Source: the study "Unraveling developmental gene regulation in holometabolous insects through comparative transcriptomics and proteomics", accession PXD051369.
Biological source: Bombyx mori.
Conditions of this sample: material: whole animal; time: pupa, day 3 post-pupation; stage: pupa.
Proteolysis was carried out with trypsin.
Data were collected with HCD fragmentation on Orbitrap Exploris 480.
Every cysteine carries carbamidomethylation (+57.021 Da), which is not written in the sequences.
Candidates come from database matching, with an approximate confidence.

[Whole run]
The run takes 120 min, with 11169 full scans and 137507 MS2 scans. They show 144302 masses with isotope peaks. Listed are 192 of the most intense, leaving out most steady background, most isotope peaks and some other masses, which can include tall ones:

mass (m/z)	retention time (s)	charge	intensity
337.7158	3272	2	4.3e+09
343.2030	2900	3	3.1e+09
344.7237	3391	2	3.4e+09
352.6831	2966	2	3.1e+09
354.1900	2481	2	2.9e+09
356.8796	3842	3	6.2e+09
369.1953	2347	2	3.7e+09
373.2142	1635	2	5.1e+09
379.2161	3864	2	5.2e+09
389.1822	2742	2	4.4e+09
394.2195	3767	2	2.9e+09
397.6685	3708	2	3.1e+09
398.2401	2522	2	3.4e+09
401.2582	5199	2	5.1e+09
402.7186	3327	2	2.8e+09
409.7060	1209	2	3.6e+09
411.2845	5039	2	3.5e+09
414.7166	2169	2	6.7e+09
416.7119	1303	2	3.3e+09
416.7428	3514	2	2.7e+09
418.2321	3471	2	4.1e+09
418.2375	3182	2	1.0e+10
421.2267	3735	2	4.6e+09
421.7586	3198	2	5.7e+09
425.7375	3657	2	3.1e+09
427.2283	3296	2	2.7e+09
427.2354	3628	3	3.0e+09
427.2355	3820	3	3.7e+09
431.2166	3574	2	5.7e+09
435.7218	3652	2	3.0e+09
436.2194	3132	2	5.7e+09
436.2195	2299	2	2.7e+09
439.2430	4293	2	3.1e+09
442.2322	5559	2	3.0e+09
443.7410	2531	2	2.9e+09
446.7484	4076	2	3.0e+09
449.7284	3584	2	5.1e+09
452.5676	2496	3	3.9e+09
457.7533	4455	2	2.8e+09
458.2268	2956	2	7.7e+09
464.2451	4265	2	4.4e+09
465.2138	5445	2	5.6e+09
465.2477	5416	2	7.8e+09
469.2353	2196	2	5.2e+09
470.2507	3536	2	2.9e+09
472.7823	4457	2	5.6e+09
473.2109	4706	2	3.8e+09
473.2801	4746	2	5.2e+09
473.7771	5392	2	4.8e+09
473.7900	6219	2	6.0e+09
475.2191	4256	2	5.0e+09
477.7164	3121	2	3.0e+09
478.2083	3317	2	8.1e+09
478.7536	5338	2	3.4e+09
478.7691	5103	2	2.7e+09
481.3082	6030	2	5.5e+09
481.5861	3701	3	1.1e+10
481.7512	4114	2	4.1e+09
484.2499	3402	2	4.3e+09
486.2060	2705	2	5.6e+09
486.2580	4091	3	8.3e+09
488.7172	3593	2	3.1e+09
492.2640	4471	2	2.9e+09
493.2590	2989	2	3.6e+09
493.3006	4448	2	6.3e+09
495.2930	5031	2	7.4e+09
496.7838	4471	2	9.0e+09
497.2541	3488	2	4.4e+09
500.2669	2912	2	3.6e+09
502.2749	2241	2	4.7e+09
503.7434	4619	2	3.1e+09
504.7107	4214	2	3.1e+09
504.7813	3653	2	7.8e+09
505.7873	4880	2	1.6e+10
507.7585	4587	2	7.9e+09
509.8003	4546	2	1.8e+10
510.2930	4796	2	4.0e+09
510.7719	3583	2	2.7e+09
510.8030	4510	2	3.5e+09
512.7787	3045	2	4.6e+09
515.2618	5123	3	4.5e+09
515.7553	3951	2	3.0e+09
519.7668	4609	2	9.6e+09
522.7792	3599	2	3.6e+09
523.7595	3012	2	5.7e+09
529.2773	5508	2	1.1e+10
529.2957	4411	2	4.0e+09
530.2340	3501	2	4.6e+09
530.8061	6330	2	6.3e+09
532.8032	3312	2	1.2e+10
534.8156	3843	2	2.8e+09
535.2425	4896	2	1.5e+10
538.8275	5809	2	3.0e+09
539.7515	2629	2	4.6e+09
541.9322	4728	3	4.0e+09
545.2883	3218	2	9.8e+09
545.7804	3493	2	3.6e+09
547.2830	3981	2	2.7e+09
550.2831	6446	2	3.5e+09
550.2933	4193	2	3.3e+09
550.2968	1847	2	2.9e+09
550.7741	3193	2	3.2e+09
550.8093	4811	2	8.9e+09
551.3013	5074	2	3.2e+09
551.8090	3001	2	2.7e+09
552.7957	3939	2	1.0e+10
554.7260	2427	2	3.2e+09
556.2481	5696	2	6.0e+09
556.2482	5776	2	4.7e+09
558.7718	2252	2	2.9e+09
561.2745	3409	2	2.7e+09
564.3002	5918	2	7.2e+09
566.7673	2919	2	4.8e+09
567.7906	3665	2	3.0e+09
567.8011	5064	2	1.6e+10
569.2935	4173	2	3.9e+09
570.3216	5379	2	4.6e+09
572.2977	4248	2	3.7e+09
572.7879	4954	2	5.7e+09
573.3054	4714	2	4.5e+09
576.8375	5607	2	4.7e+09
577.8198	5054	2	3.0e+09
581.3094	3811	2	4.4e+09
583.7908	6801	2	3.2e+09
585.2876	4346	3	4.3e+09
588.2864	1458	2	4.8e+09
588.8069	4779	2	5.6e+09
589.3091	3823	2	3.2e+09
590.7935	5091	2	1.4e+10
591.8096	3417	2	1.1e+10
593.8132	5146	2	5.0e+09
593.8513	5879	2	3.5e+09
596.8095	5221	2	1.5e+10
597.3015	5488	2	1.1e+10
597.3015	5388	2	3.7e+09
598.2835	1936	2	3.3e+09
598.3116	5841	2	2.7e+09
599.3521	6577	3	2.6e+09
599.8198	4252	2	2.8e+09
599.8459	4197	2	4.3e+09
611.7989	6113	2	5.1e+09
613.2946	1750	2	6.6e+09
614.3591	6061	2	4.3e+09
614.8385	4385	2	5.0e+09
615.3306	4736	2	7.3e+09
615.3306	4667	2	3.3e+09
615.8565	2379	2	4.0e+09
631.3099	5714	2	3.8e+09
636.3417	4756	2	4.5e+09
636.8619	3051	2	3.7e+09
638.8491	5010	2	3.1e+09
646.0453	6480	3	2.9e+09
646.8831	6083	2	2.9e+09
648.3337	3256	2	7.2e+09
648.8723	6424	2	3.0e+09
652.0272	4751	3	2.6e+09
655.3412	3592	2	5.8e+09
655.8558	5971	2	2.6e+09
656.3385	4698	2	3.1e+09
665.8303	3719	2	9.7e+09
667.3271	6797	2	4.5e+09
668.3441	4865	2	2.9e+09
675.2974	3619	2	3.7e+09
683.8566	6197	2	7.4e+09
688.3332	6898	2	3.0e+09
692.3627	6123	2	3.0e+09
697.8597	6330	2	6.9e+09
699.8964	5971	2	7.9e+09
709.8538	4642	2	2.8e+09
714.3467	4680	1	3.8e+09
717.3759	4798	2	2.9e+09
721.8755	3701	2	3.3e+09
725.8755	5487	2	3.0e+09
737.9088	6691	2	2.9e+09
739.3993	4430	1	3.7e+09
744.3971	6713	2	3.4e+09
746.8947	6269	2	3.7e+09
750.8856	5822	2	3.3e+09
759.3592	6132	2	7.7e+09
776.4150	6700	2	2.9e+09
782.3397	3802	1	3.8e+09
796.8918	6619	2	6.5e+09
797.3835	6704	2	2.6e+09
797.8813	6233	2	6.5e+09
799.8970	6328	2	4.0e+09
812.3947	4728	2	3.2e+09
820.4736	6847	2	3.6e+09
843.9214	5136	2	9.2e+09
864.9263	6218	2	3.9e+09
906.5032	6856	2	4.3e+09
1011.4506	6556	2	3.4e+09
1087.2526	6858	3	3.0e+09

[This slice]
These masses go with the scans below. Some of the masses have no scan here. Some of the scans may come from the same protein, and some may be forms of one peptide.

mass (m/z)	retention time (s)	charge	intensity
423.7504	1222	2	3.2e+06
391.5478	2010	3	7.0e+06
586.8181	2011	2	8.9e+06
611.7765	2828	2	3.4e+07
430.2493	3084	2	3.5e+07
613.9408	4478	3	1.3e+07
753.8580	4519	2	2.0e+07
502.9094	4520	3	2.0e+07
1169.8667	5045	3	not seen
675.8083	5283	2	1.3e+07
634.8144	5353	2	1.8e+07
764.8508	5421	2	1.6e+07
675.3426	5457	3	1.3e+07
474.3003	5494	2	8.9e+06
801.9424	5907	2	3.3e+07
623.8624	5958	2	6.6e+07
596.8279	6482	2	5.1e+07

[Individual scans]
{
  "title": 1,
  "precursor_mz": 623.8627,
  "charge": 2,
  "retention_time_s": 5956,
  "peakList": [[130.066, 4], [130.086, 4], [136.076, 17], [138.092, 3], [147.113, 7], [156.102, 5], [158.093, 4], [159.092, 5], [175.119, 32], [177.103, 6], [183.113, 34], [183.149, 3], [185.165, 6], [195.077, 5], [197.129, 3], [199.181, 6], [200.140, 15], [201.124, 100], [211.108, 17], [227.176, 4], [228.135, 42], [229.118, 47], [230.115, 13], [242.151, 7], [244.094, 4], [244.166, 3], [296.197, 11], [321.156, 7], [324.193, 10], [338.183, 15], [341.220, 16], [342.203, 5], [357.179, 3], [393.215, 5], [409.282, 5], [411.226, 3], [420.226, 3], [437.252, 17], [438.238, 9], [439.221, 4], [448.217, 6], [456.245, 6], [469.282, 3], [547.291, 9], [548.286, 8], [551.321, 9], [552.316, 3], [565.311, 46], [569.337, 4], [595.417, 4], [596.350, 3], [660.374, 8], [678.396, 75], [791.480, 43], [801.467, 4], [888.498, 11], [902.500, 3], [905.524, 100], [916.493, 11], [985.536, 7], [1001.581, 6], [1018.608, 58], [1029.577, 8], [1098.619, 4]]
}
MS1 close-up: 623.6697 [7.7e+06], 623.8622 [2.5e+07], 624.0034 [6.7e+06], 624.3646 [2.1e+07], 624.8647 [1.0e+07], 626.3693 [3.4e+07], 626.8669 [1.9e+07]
Ranking: {"EVINLLQVYR": "secure, 99%"}
From: Tumor susceptibility gene 101 protein (A0A8R1WI02)
Peak assignments: 136.08 (imm Y), 158.09 (y1-NH3), 175.12 (y1), 199.18 (int(LL-CO)), 200.14 (int(IN-CO)), 201.12 (a2), 211.11 (b2-H2O), 227.18 (int(LL)), 228.14 (int(IN)), 229.12 (b2), 242.15 (int(LQ)), 321.16 (y2-NH3), 324.19 (b3-H2O), 338.18 (y2), 341.22 (int(INL)), 342.20 (b3), 420.23 (y3-NH3), 437.25 (y3), 438.24 (b4-H2O), 439.22 (b4-NH3), 456.25 (b4), 469.28 (int(NLLQ)), 548.29 (y4-NH3), 551.32 (b5-H2O), 565.31 (y4), 678.40 (y5), 791.48 (y6), 888.50 (y7-NH3), 905.52 (y7), 1001.58 (y8-NH3), 1018.61 (y8)

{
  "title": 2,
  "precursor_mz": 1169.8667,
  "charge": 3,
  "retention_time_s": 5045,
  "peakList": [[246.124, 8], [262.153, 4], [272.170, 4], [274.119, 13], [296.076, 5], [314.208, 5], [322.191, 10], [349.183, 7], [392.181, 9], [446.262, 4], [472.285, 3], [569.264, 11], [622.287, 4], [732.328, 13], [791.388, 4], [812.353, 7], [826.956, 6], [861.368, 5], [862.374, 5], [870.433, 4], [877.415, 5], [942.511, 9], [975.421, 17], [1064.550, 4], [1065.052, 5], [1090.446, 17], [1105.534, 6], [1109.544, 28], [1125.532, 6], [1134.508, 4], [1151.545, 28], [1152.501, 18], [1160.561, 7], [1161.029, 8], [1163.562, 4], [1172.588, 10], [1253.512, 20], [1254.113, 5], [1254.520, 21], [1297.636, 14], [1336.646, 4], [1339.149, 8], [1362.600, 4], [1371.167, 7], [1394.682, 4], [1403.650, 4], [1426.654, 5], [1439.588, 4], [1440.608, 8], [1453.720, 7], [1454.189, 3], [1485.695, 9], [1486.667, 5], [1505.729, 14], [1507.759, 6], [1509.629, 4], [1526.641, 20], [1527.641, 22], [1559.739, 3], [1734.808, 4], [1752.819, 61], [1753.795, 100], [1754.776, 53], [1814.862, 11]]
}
Ranking: none found

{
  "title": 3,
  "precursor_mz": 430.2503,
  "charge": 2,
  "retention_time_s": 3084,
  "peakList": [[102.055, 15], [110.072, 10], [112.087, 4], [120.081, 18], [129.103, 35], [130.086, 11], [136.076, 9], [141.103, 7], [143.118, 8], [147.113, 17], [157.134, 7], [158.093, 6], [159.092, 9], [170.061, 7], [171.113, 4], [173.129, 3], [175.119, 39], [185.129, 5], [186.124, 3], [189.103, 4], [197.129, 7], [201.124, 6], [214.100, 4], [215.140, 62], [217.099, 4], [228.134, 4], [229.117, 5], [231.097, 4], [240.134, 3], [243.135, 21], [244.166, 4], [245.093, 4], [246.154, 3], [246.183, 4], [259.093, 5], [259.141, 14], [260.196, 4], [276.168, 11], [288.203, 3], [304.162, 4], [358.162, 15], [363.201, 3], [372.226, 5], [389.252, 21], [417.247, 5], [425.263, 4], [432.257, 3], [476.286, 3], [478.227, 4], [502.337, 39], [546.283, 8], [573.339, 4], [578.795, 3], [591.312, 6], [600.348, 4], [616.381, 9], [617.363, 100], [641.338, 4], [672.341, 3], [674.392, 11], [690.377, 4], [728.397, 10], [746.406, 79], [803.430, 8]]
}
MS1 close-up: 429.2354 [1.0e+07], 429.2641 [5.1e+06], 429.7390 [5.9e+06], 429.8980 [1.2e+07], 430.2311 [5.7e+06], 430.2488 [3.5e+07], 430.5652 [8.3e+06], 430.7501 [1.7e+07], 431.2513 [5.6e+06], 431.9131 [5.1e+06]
Ranking: {"IEDIITR": "probable, 95%"}
From: Tumor susceptibility gene 101 protein (A0A8R1WI02)
Peak assignments: 102.06 (imm E), 112.09 (imm R-NH3), 158.09 (y1-NH3), 175.12 (y1), 201.12 (int(DI-CO)), 215.14 (a2), 229.12 (int(DI)), 243.14 (b2), 259.14 (y2-NH3), 276.17 (y2), 358.16 (b3), 372.23 (y3-NH3), 389.25 (y3), 502.34 (y4), 617.36 (y5), 728.40 (y6-H2O), 746.41 (y6)

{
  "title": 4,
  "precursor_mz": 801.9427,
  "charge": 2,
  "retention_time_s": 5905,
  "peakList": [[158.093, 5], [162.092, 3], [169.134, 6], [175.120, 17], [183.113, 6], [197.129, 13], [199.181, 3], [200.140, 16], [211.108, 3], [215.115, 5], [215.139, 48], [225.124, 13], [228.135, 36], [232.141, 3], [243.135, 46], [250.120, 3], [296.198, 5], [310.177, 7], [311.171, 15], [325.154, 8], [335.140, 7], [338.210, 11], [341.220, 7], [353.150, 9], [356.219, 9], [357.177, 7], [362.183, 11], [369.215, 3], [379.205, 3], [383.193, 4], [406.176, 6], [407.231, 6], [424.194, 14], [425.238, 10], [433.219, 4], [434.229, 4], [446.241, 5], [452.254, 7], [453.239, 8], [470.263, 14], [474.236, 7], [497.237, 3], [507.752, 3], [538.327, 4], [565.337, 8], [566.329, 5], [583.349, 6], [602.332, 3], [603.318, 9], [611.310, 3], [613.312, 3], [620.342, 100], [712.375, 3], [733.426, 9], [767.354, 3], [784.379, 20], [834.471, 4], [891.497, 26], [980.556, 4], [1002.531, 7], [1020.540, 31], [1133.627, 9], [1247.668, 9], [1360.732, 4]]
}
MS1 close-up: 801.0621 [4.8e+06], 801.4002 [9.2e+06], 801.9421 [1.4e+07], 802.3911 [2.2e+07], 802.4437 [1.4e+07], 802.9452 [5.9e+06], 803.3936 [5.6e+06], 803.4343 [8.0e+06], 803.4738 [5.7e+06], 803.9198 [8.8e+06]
Ranking: {"ELLNIEGTIPVNYK": "secure, 99%"}
From: Tumor susceptibility gene 101 protein (A0A8R1WI02)
Peak assignments: 169.13 (int(PV-CO)), 197.13 (int(PV)), 200.14 (int(LN-CO)), 215.14 (a2), 225.12 (b2-H2O), 228.14 (int(LN)), 243.14 (b2), 310.18 (y2), 311.17 (int(PVN)), 338.21 (b3-H2O), 341.22 (int(LLN)), 356.22 (b3), 357.18 (int(NIE)), 369.22 (int(GTIP)), 452.25 (b4-H2O), 453.24 (b4-NH3), 470.26 (b4), 474.24 (int(PVNY)), 565.34 (b5-H2O), 583.35 (b5), 603.32 (y5-NH3), 620.34 (y5), 733.43 (y6), 834.47 (y7), 891.50 (y8), 1002.53 (y9-H2O), 1020.54 (y9), 1133.63 (y10), 1247.67 (y11)

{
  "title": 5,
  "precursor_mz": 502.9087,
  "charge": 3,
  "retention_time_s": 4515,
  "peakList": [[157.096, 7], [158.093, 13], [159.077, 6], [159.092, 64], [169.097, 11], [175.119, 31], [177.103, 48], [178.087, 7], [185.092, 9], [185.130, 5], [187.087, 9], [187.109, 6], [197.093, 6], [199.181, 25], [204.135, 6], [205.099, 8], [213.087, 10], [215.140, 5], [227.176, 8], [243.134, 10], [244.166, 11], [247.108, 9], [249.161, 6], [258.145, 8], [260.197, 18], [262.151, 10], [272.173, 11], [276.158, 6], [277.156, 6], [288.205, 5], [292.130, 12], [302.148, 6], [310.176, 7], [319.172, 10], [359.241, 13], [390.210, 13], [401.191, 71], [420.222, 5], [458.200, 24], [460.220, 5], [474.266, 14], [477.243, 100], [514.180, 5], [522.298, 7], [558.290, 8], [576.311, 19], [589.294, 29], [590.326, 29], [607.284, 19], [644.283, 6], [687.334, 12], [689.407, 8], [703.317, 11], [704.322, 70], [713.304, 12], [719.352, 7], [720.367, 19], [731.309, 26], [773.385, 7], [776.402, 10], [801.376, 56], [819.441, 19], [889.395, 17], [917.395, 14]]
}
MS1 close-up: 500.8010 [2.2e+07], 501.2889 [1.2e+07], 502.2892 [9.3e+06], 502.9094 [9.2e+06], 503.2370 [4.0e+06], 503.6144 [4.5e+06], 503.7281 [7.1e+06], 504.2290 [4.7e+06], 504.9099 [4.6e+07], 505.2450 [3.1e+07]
Ranking: {"RGEDWSWLSASGR": "secure, 99%"}
From: IGF-like peptide (IGFLP, B9A0V1)
Peak assignments: 158.09 (y1-NH3), 159.09 (imm W), 175.12 (y1), 302.15 (y3-NH3), 319.17 (y3), 390.21 (y4), 458.20 (b4), 460.22 (y5-NH3), 477.24 (y5), 590.33 (y6), 644.28 (b5), 703.32 (a6), 713.30 (b6-H2O), 731.31 (b6), 776.40 (y7), 889.40 (a7), 917.40 (b7)

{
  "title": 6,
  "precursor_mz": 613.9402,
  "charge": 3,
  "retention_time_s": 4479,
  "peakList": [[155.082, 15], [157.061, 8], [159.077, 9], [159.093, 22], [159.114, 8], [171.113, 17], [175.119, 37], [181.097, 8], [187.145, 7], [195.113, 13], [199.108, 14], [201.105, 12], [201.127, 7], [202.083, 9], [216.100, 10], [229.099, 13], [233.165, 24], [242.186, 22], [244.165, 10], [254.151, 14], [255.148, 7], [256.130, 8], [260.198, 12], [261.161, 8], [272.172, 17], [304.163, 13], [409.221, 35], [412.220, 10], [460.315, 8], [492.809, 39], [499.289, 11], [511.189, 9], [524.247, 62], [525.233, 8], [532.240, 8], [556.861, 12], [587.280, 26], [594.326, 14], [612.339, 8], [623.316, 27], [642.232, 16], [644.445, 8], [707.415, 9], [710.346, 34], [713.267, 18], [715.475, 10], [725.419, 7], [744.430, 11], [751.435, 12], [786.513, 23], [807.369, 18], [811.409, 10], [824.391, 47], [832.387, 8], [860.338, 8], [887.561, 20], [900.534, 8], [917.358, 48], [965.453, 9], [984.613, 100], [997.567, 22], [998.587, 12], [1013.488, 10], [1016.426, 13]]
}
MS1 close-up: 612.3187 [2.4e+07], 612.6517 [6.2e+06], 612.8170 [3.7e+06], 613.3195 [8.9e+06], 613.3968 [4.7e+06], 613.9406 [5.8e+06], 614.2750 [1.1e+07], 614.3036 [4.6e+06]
Ranking: unknown
Seems to contain ions of: IKPTAAALSLIK [z=2] - 242.19 (b2), 260.20 (y2), 460.32 (y4), 715.48 (y7), 786.51 (y8), 887.56 (y9), 984.61 (y10)

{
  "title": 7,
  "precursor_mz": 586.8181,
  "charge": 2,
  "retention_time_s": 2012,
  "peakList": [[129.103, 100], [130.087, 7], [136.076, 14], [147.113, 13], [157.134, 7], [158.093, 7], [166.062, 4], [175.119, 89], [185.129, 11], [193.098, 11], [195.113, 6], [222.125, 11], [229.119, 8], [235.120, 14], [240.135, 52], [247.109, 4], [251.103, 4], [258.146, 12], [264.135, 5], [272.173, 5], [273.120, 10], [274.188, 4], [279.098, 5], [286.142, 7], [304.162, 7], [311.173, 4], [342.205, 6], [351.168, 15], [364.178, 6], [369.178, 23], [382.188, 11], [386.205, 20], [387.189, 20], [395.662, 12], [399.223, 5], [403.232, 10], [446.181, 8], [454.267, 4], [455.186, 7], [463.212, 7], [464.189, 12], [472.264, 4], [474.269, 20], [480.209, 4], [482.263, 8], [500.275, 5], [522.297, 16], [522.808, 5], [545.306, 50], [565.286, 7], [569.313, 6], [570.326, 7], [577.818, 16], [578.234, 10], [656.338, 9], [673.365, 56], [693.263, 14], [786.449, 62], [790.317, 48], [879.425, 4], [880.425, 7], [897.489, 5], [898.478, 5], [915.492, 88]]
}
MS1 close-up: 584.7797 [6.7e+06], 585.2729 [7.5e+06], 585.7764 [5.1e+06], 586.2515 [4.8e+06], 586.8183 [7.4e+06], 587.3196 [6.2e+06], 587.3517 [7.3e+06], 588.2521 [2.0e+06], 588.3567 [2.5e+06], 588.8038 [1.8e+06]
Ranking: {"EKELQAAVER": "secure, 99%"}
From: Tumor susceptibility gene 101 protein (A0A8R1WI02)
Peak assignments: 158.09 (y1-NH3), 175.12 (y1), 229.12 (int(VE)), 240.14 (b2-H2O), 258.15 (b2), 304.16 (y2), 369.18 (b3-H2O), 386.21 (y3-NH3), 387.19 (b3), 403.23 (y3), 474.27 (y4), 482.26 (b4-H2O), 500.28 (b4), 522.30 (y9++), 545.31 (y5), 577.82 (precursor-H2O++), 656.34 (y6-NH3), 673.37 (y6), 786.45 (y7), 897.49 (y8-H2O), 915.49 (y8)

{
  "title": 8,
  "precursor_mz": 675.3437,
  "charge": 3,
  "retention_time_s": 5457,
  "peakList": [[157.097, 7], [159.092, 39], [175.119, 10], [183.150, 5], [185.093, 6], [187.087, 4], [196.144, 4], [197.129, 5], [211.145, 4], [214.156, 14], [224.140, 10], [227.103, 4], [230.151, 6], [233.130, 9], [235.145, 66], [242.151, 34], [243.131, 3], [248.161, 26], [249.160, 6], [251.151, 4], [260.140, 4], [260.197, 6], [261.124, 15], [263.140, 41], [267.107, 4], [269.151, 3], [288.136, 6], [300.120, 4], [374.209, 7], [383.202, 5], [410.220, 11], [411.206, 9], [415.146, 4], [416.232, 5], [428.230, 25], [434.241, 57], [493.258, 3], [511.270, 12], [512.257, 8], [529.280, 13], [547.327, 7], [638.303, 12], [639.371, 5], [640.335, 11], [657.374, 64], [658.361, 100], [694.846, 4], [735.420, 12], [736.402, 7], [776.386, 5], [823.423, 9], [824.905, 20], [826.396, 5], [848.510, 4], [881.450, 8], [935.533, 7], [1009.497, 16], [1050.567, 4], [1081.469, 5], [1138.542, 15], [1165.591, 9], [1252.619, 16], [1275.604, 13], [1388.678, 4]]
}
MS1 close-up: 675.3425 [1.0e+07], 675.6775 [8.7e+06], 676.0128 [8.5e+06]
Ranking: {"VYLPYLHEWSSNSSTLK": "secure, 99%"}
From: Tumor susceptibility gene 101 protein (A0A8R1WI02)
Peak assignments: 159.09 (imm W), 235.15 (a2), 260.20 (y2), 263.14 (b2), 374.21 (int(YLP)), 511.27 (int(PYLH)), 638.30 (y11++), 694.85 (y12++), 776.39 (y13++), 823.42 (y8), 824.91 (y14++), 826.40 (int(PYLHEW)), 881.45 (y15++), 1009.50 (y9), 1138.54 (y10), 1275.60 (y11), 1388.68 (y12)

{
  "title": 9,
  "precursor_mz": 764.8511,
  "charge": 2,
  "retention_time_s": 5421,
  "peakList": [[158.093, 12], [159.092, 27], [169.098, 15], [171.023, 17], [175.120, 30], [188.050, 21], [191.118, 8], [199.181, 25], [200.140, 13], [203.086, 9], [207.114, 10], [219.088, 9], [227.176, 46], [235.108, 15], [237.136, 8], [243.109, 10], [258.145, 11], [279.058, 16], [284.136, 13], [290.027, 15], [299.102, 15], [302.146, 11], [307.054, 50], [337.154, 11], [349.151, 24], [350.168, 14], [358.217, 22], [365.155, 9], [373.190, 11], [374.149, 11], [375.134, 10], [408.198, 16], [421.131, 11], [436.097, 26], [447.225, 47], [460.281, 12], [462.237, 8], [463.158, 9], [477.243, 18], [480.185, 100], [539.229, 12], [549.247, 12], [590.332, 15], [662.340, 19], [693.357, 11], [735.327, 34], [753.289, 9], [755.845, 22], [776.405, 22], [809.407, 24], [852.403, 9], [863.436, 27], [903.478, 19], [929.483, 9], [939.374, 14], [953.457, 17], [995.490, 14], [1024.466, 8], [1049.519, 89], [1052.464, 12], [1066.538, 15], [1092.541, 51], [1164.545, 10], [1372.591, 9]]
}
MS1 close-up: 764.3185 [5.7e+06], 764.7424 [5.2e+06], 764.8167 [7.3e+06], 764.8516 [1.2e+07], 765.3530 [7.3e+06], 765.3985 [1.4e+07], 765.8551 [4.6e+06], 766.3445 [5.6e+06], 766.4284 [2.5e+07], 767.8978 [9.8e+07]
Relative to scan 5, this peptide measures about 21.98 Da heavier. The peaks in common include that scan's y1, y5, y6 and y7. Shifted by that mass: that scan's b4 to 480.19, b6 to 753.29, b7 to 939.37.
Ranking: {"RGEDWSWLSASGR, carrying a sodium ion in place of a proton (+21.982 Da) at an undetermined site": "probable, 90%"}
From: IGF-like peptide (IGFLP, B9A0V1)
Peak assignments: 158.09 (y1-NH3), 159.09 (imm W), 175.12 (y1), 302.15 (y3-NH3), 365.16 (b3), 463.16 (b4-NH3), 477.24 (y5), 480.19 (b4), 590.33 (y6), 753.29 (b6), 755.85 (precursor-H2O++), 776.41 (y7), 863.44 (y8), 939.37 (b7), 1024.47 (a8), 1049.52 (y9), 1052.46 (b8), 1164.55 (y10), 1372.59 (y12)

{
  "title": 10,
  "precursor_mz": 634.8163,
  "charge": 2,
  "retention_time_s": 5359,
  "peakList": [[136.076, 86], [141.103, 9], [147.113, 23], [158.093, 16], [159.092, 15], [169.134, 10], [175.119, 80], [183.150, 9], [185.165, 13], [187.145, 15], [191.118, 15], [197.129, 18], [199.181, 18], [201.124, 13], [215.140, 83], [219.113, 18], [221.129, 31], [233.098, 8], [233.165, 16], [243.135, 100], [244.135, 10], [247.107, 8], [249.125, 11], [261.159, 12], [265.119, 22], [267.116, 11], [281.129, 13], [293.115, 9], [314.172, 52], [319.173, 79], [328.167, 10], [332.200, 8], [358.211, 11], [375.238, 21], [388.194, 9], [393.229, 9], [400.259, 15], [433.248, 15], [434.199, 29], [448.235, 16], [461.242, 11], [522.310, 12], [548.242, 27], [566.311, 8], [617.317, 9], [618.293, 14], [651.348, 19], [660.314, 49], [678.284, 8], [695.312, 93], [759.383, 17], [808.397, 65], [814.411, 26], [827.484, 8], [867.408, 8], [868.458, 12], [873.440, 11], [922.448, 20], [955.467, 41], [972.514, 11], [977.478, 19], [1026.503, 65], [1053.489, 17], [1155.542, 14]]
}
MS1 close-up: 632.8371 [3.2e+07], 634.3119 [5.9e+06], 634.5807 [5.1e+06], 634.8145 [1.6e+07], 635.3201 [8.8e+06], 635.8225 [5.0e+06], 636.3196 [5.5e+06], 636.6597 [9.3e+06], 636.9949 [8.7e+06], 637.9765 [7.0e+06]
Ranking: {"LEAFIFNN[+0.9840]GSR": "secure, 99%"}
From: Tumor susceptibility gene 101 protein (A0A8R1WI02)
Peak assignments: 158.09 (y1-NH3), 175.12 (y1), 191.12 (int(AF-CO)), 215.14 (a2), 219.11 (int(AF)), 233.17 (int(FI-CO)), 243.14 (b2), 261.16 (int(FI)), 314.17 (b3), 319.17 (y3), 332.20 (int(AFI)), 433.25 (a4), 434.20 (y4), 461.24 (b4), 548.24 (y5), 678.28 (y6-NH3), 695.31 (y6), 808.40 (y7), 955.47 (y8), 1026.50 (y9), 1155.54 (y10)

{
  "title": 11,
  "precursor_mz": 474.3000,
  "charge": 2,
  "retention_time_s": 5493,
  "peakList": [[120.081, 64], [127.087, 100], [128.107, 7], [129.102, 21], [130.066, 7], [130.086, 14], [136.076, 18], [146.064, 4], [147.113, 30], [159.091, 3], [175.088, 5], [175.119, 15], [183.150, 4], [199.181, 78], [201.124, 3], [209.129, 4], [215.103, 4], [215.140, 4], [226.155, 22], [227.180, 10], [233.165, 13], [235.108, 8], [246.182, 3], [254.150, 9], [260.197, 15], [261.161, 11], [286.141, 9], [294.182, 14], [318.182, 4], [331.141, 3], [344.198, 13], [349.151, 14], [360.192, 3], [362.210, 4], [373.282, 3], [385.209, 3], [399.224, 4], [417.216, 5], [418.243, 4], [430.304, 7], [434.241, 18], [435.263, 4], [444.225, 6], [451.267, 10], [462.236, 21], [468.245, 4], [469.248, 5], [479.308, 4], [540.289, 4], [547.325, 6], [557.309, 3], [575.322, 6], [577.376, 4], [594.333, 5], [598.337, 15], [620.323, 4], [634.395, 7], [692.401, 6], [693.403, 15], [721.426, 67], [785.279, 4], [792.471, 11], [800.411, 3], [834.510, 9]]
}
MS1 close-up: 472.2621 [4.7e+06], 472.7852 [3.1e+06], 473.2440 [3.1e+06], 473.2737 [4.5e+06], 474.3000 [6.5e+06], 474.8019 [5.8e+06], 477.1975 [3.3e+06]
Ranking: {"LISGFGLIK": "secure, 99%"}
From: Carboxylic ester hydrolase (A0A8R2HNZ6)
Peak assignments: 120.08 (imm F), 129.10 (y1-H2O), 130.09 (y1-NH3), 147.11 (y1), 199.18 (a2), 260.20 (y2), 318.18 (int(FGL)), 349.15 (int(SGFG)), 373.28 (y3), 430.30 (y4), 547.33 (a6), 557.31 (b6-H2O), 575.32 (b6), 577.38 (y5), 634.40 (y6), 721.43 (y7), 834.51 (y8)

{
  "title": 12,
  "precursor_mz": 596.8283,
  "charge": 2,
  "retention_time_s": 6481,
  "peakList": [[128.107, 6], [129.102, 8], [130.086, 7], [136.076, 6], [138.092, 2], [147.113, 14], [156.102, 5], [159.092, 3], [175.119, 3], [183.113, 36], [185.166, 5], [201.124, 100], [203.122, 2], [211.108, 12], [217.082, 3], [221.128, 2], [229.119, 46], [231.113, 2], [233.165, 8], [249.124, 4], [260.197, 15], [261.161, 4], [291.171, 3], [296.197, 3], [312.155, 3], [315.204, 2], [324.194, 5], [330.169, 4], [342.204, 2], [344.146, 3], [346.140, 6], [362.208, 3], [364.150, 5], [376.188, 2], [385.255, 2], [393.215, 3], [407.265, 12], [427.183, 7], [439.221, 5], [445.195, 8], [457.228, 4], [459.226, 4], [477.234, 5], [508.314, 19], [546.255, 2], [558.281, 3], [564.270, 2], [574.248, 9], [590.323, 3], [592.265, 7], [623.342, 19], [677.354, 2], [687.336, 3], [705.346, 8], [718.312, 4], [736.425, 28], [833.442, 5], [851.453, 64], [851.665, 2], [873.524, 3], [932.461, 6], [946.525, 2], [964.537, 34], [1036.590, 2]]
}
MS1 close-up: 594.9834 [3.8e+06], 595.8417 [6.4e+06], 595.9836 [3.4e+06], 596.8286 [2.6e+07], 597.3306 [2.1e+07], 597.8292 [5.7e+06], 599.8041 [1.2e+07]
Ranking: {"EVIDLDTFLK": "secure, 99%"}
From: Tumor susceptibility gene 101 protein (A0A8R1WI02)
Peak assignments: 129.10 (y1-H2O), 130.09 (y1-NH3), 147.11 (y1), 201.12 (a2), 211.11 (b2-H2O), 217.08 (int(DT)), 221.13 (int(TF-CO)), 229.12 (b2), 231.11 (int(TF-H2O)), 233.17 (int(FL-CO)), 249.12 (int(TF)), 260.20 (y2), 261.16 (int(FL)), 312.16 (int(LDT-H2O)), 324.19 (b3-H2O), 330.17 (int(LDT)), 342.20 (b3), 344.15 (int(DLD)), 346.14 (int(DTF-H2O)), 362.21 (int(TFL)), 364.15 (int(DTF)), 407.27 (y3), 439.22 (b4-H2O), 445.20 (int(DLDT)), 457.23 (b4), 477.23 (int(LDTF)), 508.31 (y4), 623.34 (y5), 736.43 (y6), 833.44 (y7-H2O), 851.45 (y7), 946.53 (y8-H2O), 964.54 (y8)

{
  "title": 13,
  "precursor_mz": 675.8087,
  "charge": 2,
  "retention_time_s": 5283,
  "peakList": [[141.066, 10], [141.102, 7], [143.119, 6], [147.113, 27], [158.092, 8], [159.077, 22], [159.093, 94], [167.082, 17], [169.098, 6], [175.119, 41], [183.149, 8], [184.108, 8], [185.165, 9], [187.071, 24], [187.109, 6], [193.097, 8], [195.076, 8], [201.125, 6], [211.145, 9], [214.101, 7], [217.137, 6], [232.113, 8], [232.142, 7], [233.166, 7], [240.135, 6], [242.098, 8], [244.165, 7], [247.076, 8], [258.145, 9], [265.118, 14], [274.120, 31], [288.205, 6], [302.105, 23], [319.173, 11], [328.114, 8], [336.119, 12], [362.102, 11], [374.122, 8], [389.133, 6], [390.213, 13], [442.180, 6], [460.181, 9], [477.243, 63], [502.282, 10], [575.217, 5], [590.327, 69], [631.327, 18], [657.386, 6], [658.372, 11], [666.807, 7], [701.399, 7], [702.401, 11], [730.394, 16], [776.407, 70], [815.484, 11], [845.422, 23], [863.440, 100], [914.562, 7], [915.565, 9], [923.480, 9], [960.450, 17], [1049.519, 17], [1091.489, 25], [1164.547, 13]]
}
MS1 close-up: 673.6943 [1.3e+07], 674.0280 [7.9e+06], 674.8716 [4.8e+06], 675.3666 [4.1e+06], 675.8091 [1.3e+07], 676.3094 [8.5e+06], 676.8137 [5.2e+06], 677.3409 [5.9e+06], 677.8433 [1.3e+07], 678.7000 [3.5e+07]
Against scan 5, this peptide measures about 156.10 Da lighter. Shared peaks include scan 5's y1, y3, y4, y5, y6 and y7. Moved by the same mass: that scan's b6 to 575.22 (b5 here).
Ranking: {"GEDWSWLSASGR": "secure, 99%"}
From: IGF-like peptide (IGFLP, B9A0V1)
Peak assignments: 158.09 (y1-NH3), 159.08 (a2), 159.09 (imm W), 175.12 (y1), 187.07 (b2), 201.13 (int(LS)), 232.14 (y2), 274.12 (int(WS)), 319.17 (y3), 390.21 (y4), 477.24 (y5), 575.22 (b5), 590.33 (y6), 666.81 (precursor-H2O++), 776.41 (y7), 845.42 (y8-H2O), 863.44 (y8), 1049.52 (y9), 1164.55 (y10)

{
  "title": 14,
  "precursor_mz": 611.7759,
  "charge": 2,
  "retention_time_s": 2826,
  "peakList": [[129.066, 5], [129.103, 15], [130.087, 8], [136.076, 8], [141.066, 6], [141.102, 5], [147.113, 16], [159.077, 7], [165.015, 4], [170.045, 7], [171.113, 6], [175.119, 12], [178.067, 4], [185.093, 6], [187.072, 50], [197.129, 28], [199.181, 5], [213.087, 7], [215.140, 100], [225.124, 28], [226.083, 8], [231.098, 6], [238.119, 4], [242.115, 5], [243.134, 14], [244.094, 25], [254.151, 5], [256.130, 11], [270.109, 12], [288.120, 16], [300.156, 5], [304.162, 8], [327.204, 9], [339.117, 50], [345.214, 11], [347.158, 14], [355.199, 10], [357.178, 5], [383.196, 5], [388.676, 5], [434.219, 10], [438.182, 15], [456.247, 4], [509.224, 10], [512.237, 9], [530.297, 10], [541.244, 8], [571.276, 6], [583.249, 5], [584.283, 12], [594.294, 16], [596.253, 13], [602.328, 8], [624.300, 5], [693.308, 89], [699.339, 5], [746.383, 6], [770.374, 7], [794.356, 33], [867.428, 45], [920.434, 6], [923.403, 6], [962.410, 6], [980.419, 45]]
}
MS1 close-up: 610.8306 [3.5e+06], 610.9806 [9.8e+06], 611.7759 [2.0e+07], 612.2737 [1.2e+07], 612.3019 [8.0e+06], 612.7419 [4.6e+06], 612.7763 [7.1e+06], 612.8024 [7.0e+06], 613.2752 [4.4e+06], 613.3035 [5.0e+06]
Ranking: unassigned

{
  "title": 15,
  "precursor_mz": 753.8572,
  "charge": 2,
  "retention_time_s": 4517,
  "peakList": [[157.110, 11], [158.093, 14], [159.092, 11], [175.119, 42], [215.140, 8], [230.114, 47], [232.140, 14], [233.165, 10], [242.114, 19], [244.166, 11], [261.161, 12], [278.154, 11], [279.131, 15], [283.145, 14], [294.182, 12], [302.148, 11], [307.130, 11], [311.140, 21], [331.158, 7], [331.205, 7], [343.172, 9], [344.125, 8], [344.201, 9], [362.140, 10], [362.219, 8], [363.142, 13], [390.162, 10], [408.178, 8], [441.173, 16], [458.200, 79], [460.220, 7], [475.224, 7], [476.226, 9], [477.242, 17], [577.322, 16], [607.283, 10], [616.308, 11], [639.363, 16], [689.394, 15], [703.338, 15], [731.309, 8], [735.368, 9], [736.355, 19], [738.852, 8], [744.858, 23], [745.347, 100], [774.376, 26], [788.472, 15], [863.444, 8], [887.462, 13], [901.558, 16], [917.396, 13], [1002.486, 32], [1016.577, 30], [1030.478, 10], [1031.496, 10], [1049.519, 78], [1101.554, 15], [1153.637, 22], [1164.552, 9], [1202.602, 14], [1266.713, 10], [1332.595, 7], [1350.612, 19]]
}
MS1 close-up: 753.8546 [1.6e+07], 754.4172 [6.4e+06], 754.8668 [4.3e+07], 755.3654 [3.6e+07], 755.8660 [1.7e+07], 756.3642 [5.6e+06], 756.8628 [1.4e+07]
The same neutral mass as scan 5, in a different charge state and at about the same time. Shared peaks include that scan's b4, b6, b7, y1 and y5.
Ranking: {"RGEDWSWLSASGR": "secure, 99%"}
From: IGF-like peptide (IGFLP, B9A0V1)
Peak assignments: 157.11 (y1-H2O), 158.09 (y1-NH3), 159.09 (imm W), 175.12 (y1), 232.14 (y2), 302.15 (y3-NH3), 343.17 (b3), 441.17 (b4-NH3), 458.20 (b4), 460.22 (y5-NH3), 477.24 (y5), 731.31 (b6), 744.86 (precursor-H2O++), 745.35 (precursor-NH3++), 863.44 (y8), 917.40 (b7), 1002.49 (a8), 1030.48 (b8), 1031.50 (y9-H2O), 1049.52 (y9), 1164.55 (y10), 1332.60 (b12), 1350.61 (y12)

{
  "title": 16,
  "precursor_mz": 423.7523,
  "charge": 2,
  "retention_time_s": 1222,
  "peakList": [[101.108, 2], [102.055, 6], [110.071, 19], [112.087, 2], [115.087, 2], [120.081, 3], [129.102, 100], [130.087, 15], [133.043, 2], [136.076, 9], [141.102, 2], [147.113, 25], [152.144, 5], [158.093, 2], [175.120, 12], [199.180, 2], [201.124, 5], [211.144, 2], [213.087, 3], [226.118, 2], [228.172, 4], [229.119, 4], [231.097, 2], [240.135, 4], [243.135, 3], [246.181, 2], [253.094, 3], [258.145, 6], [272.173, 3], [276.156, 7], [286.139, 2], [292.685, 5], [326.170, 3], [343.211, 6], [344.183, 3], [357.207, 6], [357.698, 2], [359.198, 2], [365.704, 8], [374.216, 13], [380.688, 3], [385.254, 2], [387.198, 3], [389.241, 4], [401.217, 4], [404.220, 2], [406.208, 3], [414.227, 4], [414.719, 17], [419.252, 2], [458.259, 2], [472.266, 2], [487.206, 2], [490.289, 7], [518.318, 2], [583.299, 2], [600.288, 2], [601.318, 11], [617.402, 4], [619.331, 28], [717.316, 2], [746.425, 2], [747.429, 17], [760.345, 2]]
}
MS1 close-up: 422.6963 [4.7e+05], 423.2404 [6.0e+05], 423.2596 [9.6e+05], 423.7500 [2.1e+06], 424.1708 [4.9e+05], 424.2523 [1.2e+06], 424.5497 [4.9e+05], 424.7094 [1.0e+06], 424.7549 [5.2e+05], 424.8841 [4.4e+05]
Ranking: unidentified

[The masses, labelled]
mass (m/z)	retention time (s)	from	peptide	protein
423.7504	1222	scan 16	unlabelled	-
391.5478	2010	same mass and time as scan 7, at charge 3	EKELQAAVER	Tumor susceptibility gene 101 protein (A0A8R1WI02)
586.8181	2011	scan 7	EKELQAAVER	Tumor susceptibility gene 101 protein (A0A8R1WI02)
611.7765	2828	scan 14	unlabelled	-
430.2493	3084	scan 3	IEDIITR	Tumor susceptibility gene 101 protein (A0A8R1WI02)
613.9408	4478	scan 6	unlabelled	-
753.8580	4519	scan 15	RGEDWSWLSASGR	IGFLP
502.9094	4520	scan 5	RGEDWSWLSASGR	IGFLP
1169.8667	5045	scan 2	unlabelled	-
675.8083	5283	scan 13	GEDWSWLSASGR	IGFLP
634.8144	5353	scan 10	LEAFIFNN[+0.9840]GSR	Tumor susceptibility gene 101 protein (A0A8R1WI02)
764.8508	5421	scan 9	RGEDWSWLSASGR plus a sodium ion in place of a proton (+21.982 Da), site not determined	IGFLP
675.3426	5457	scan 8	VYLPYLHEWSSNSSTLK	Tumor susceptibility gene 101 protein (A0A8R1WI02)
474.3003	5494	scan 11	LISGFGLIK	Carboxylic ester hydrolase (A0A8R2HNZ6)
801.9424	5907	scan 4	ELLNIEGTIPVNYK	Tumor susceptibility gene 101 protein (A0A8R1WI02)
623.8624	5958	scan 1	EVINLLQVYR	Tumor susceptibility gene 101 protein (A0A8R1WI02)
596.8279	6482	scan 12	EVIDLDTFLK	Tumor susceptibility gene 101 protein (A0A8R1WI02)

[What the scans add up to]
- Scans 1, 3, 4, 7, 8, 10 and 12: 7 peptides of Tumor susceptibility gene 101 protein (A0A8R1WI02). These scans cover residues 24-33, 39-49, 51-64, 109-125, 281-287, 306-315 and 362-371 of its 398 residues.
- Scans 5, 9, 13 and 15: 2 peptides of IGF-like peptide (IGFLP, B9A0V1). These scans cover residues 48-60 of its 88 residues.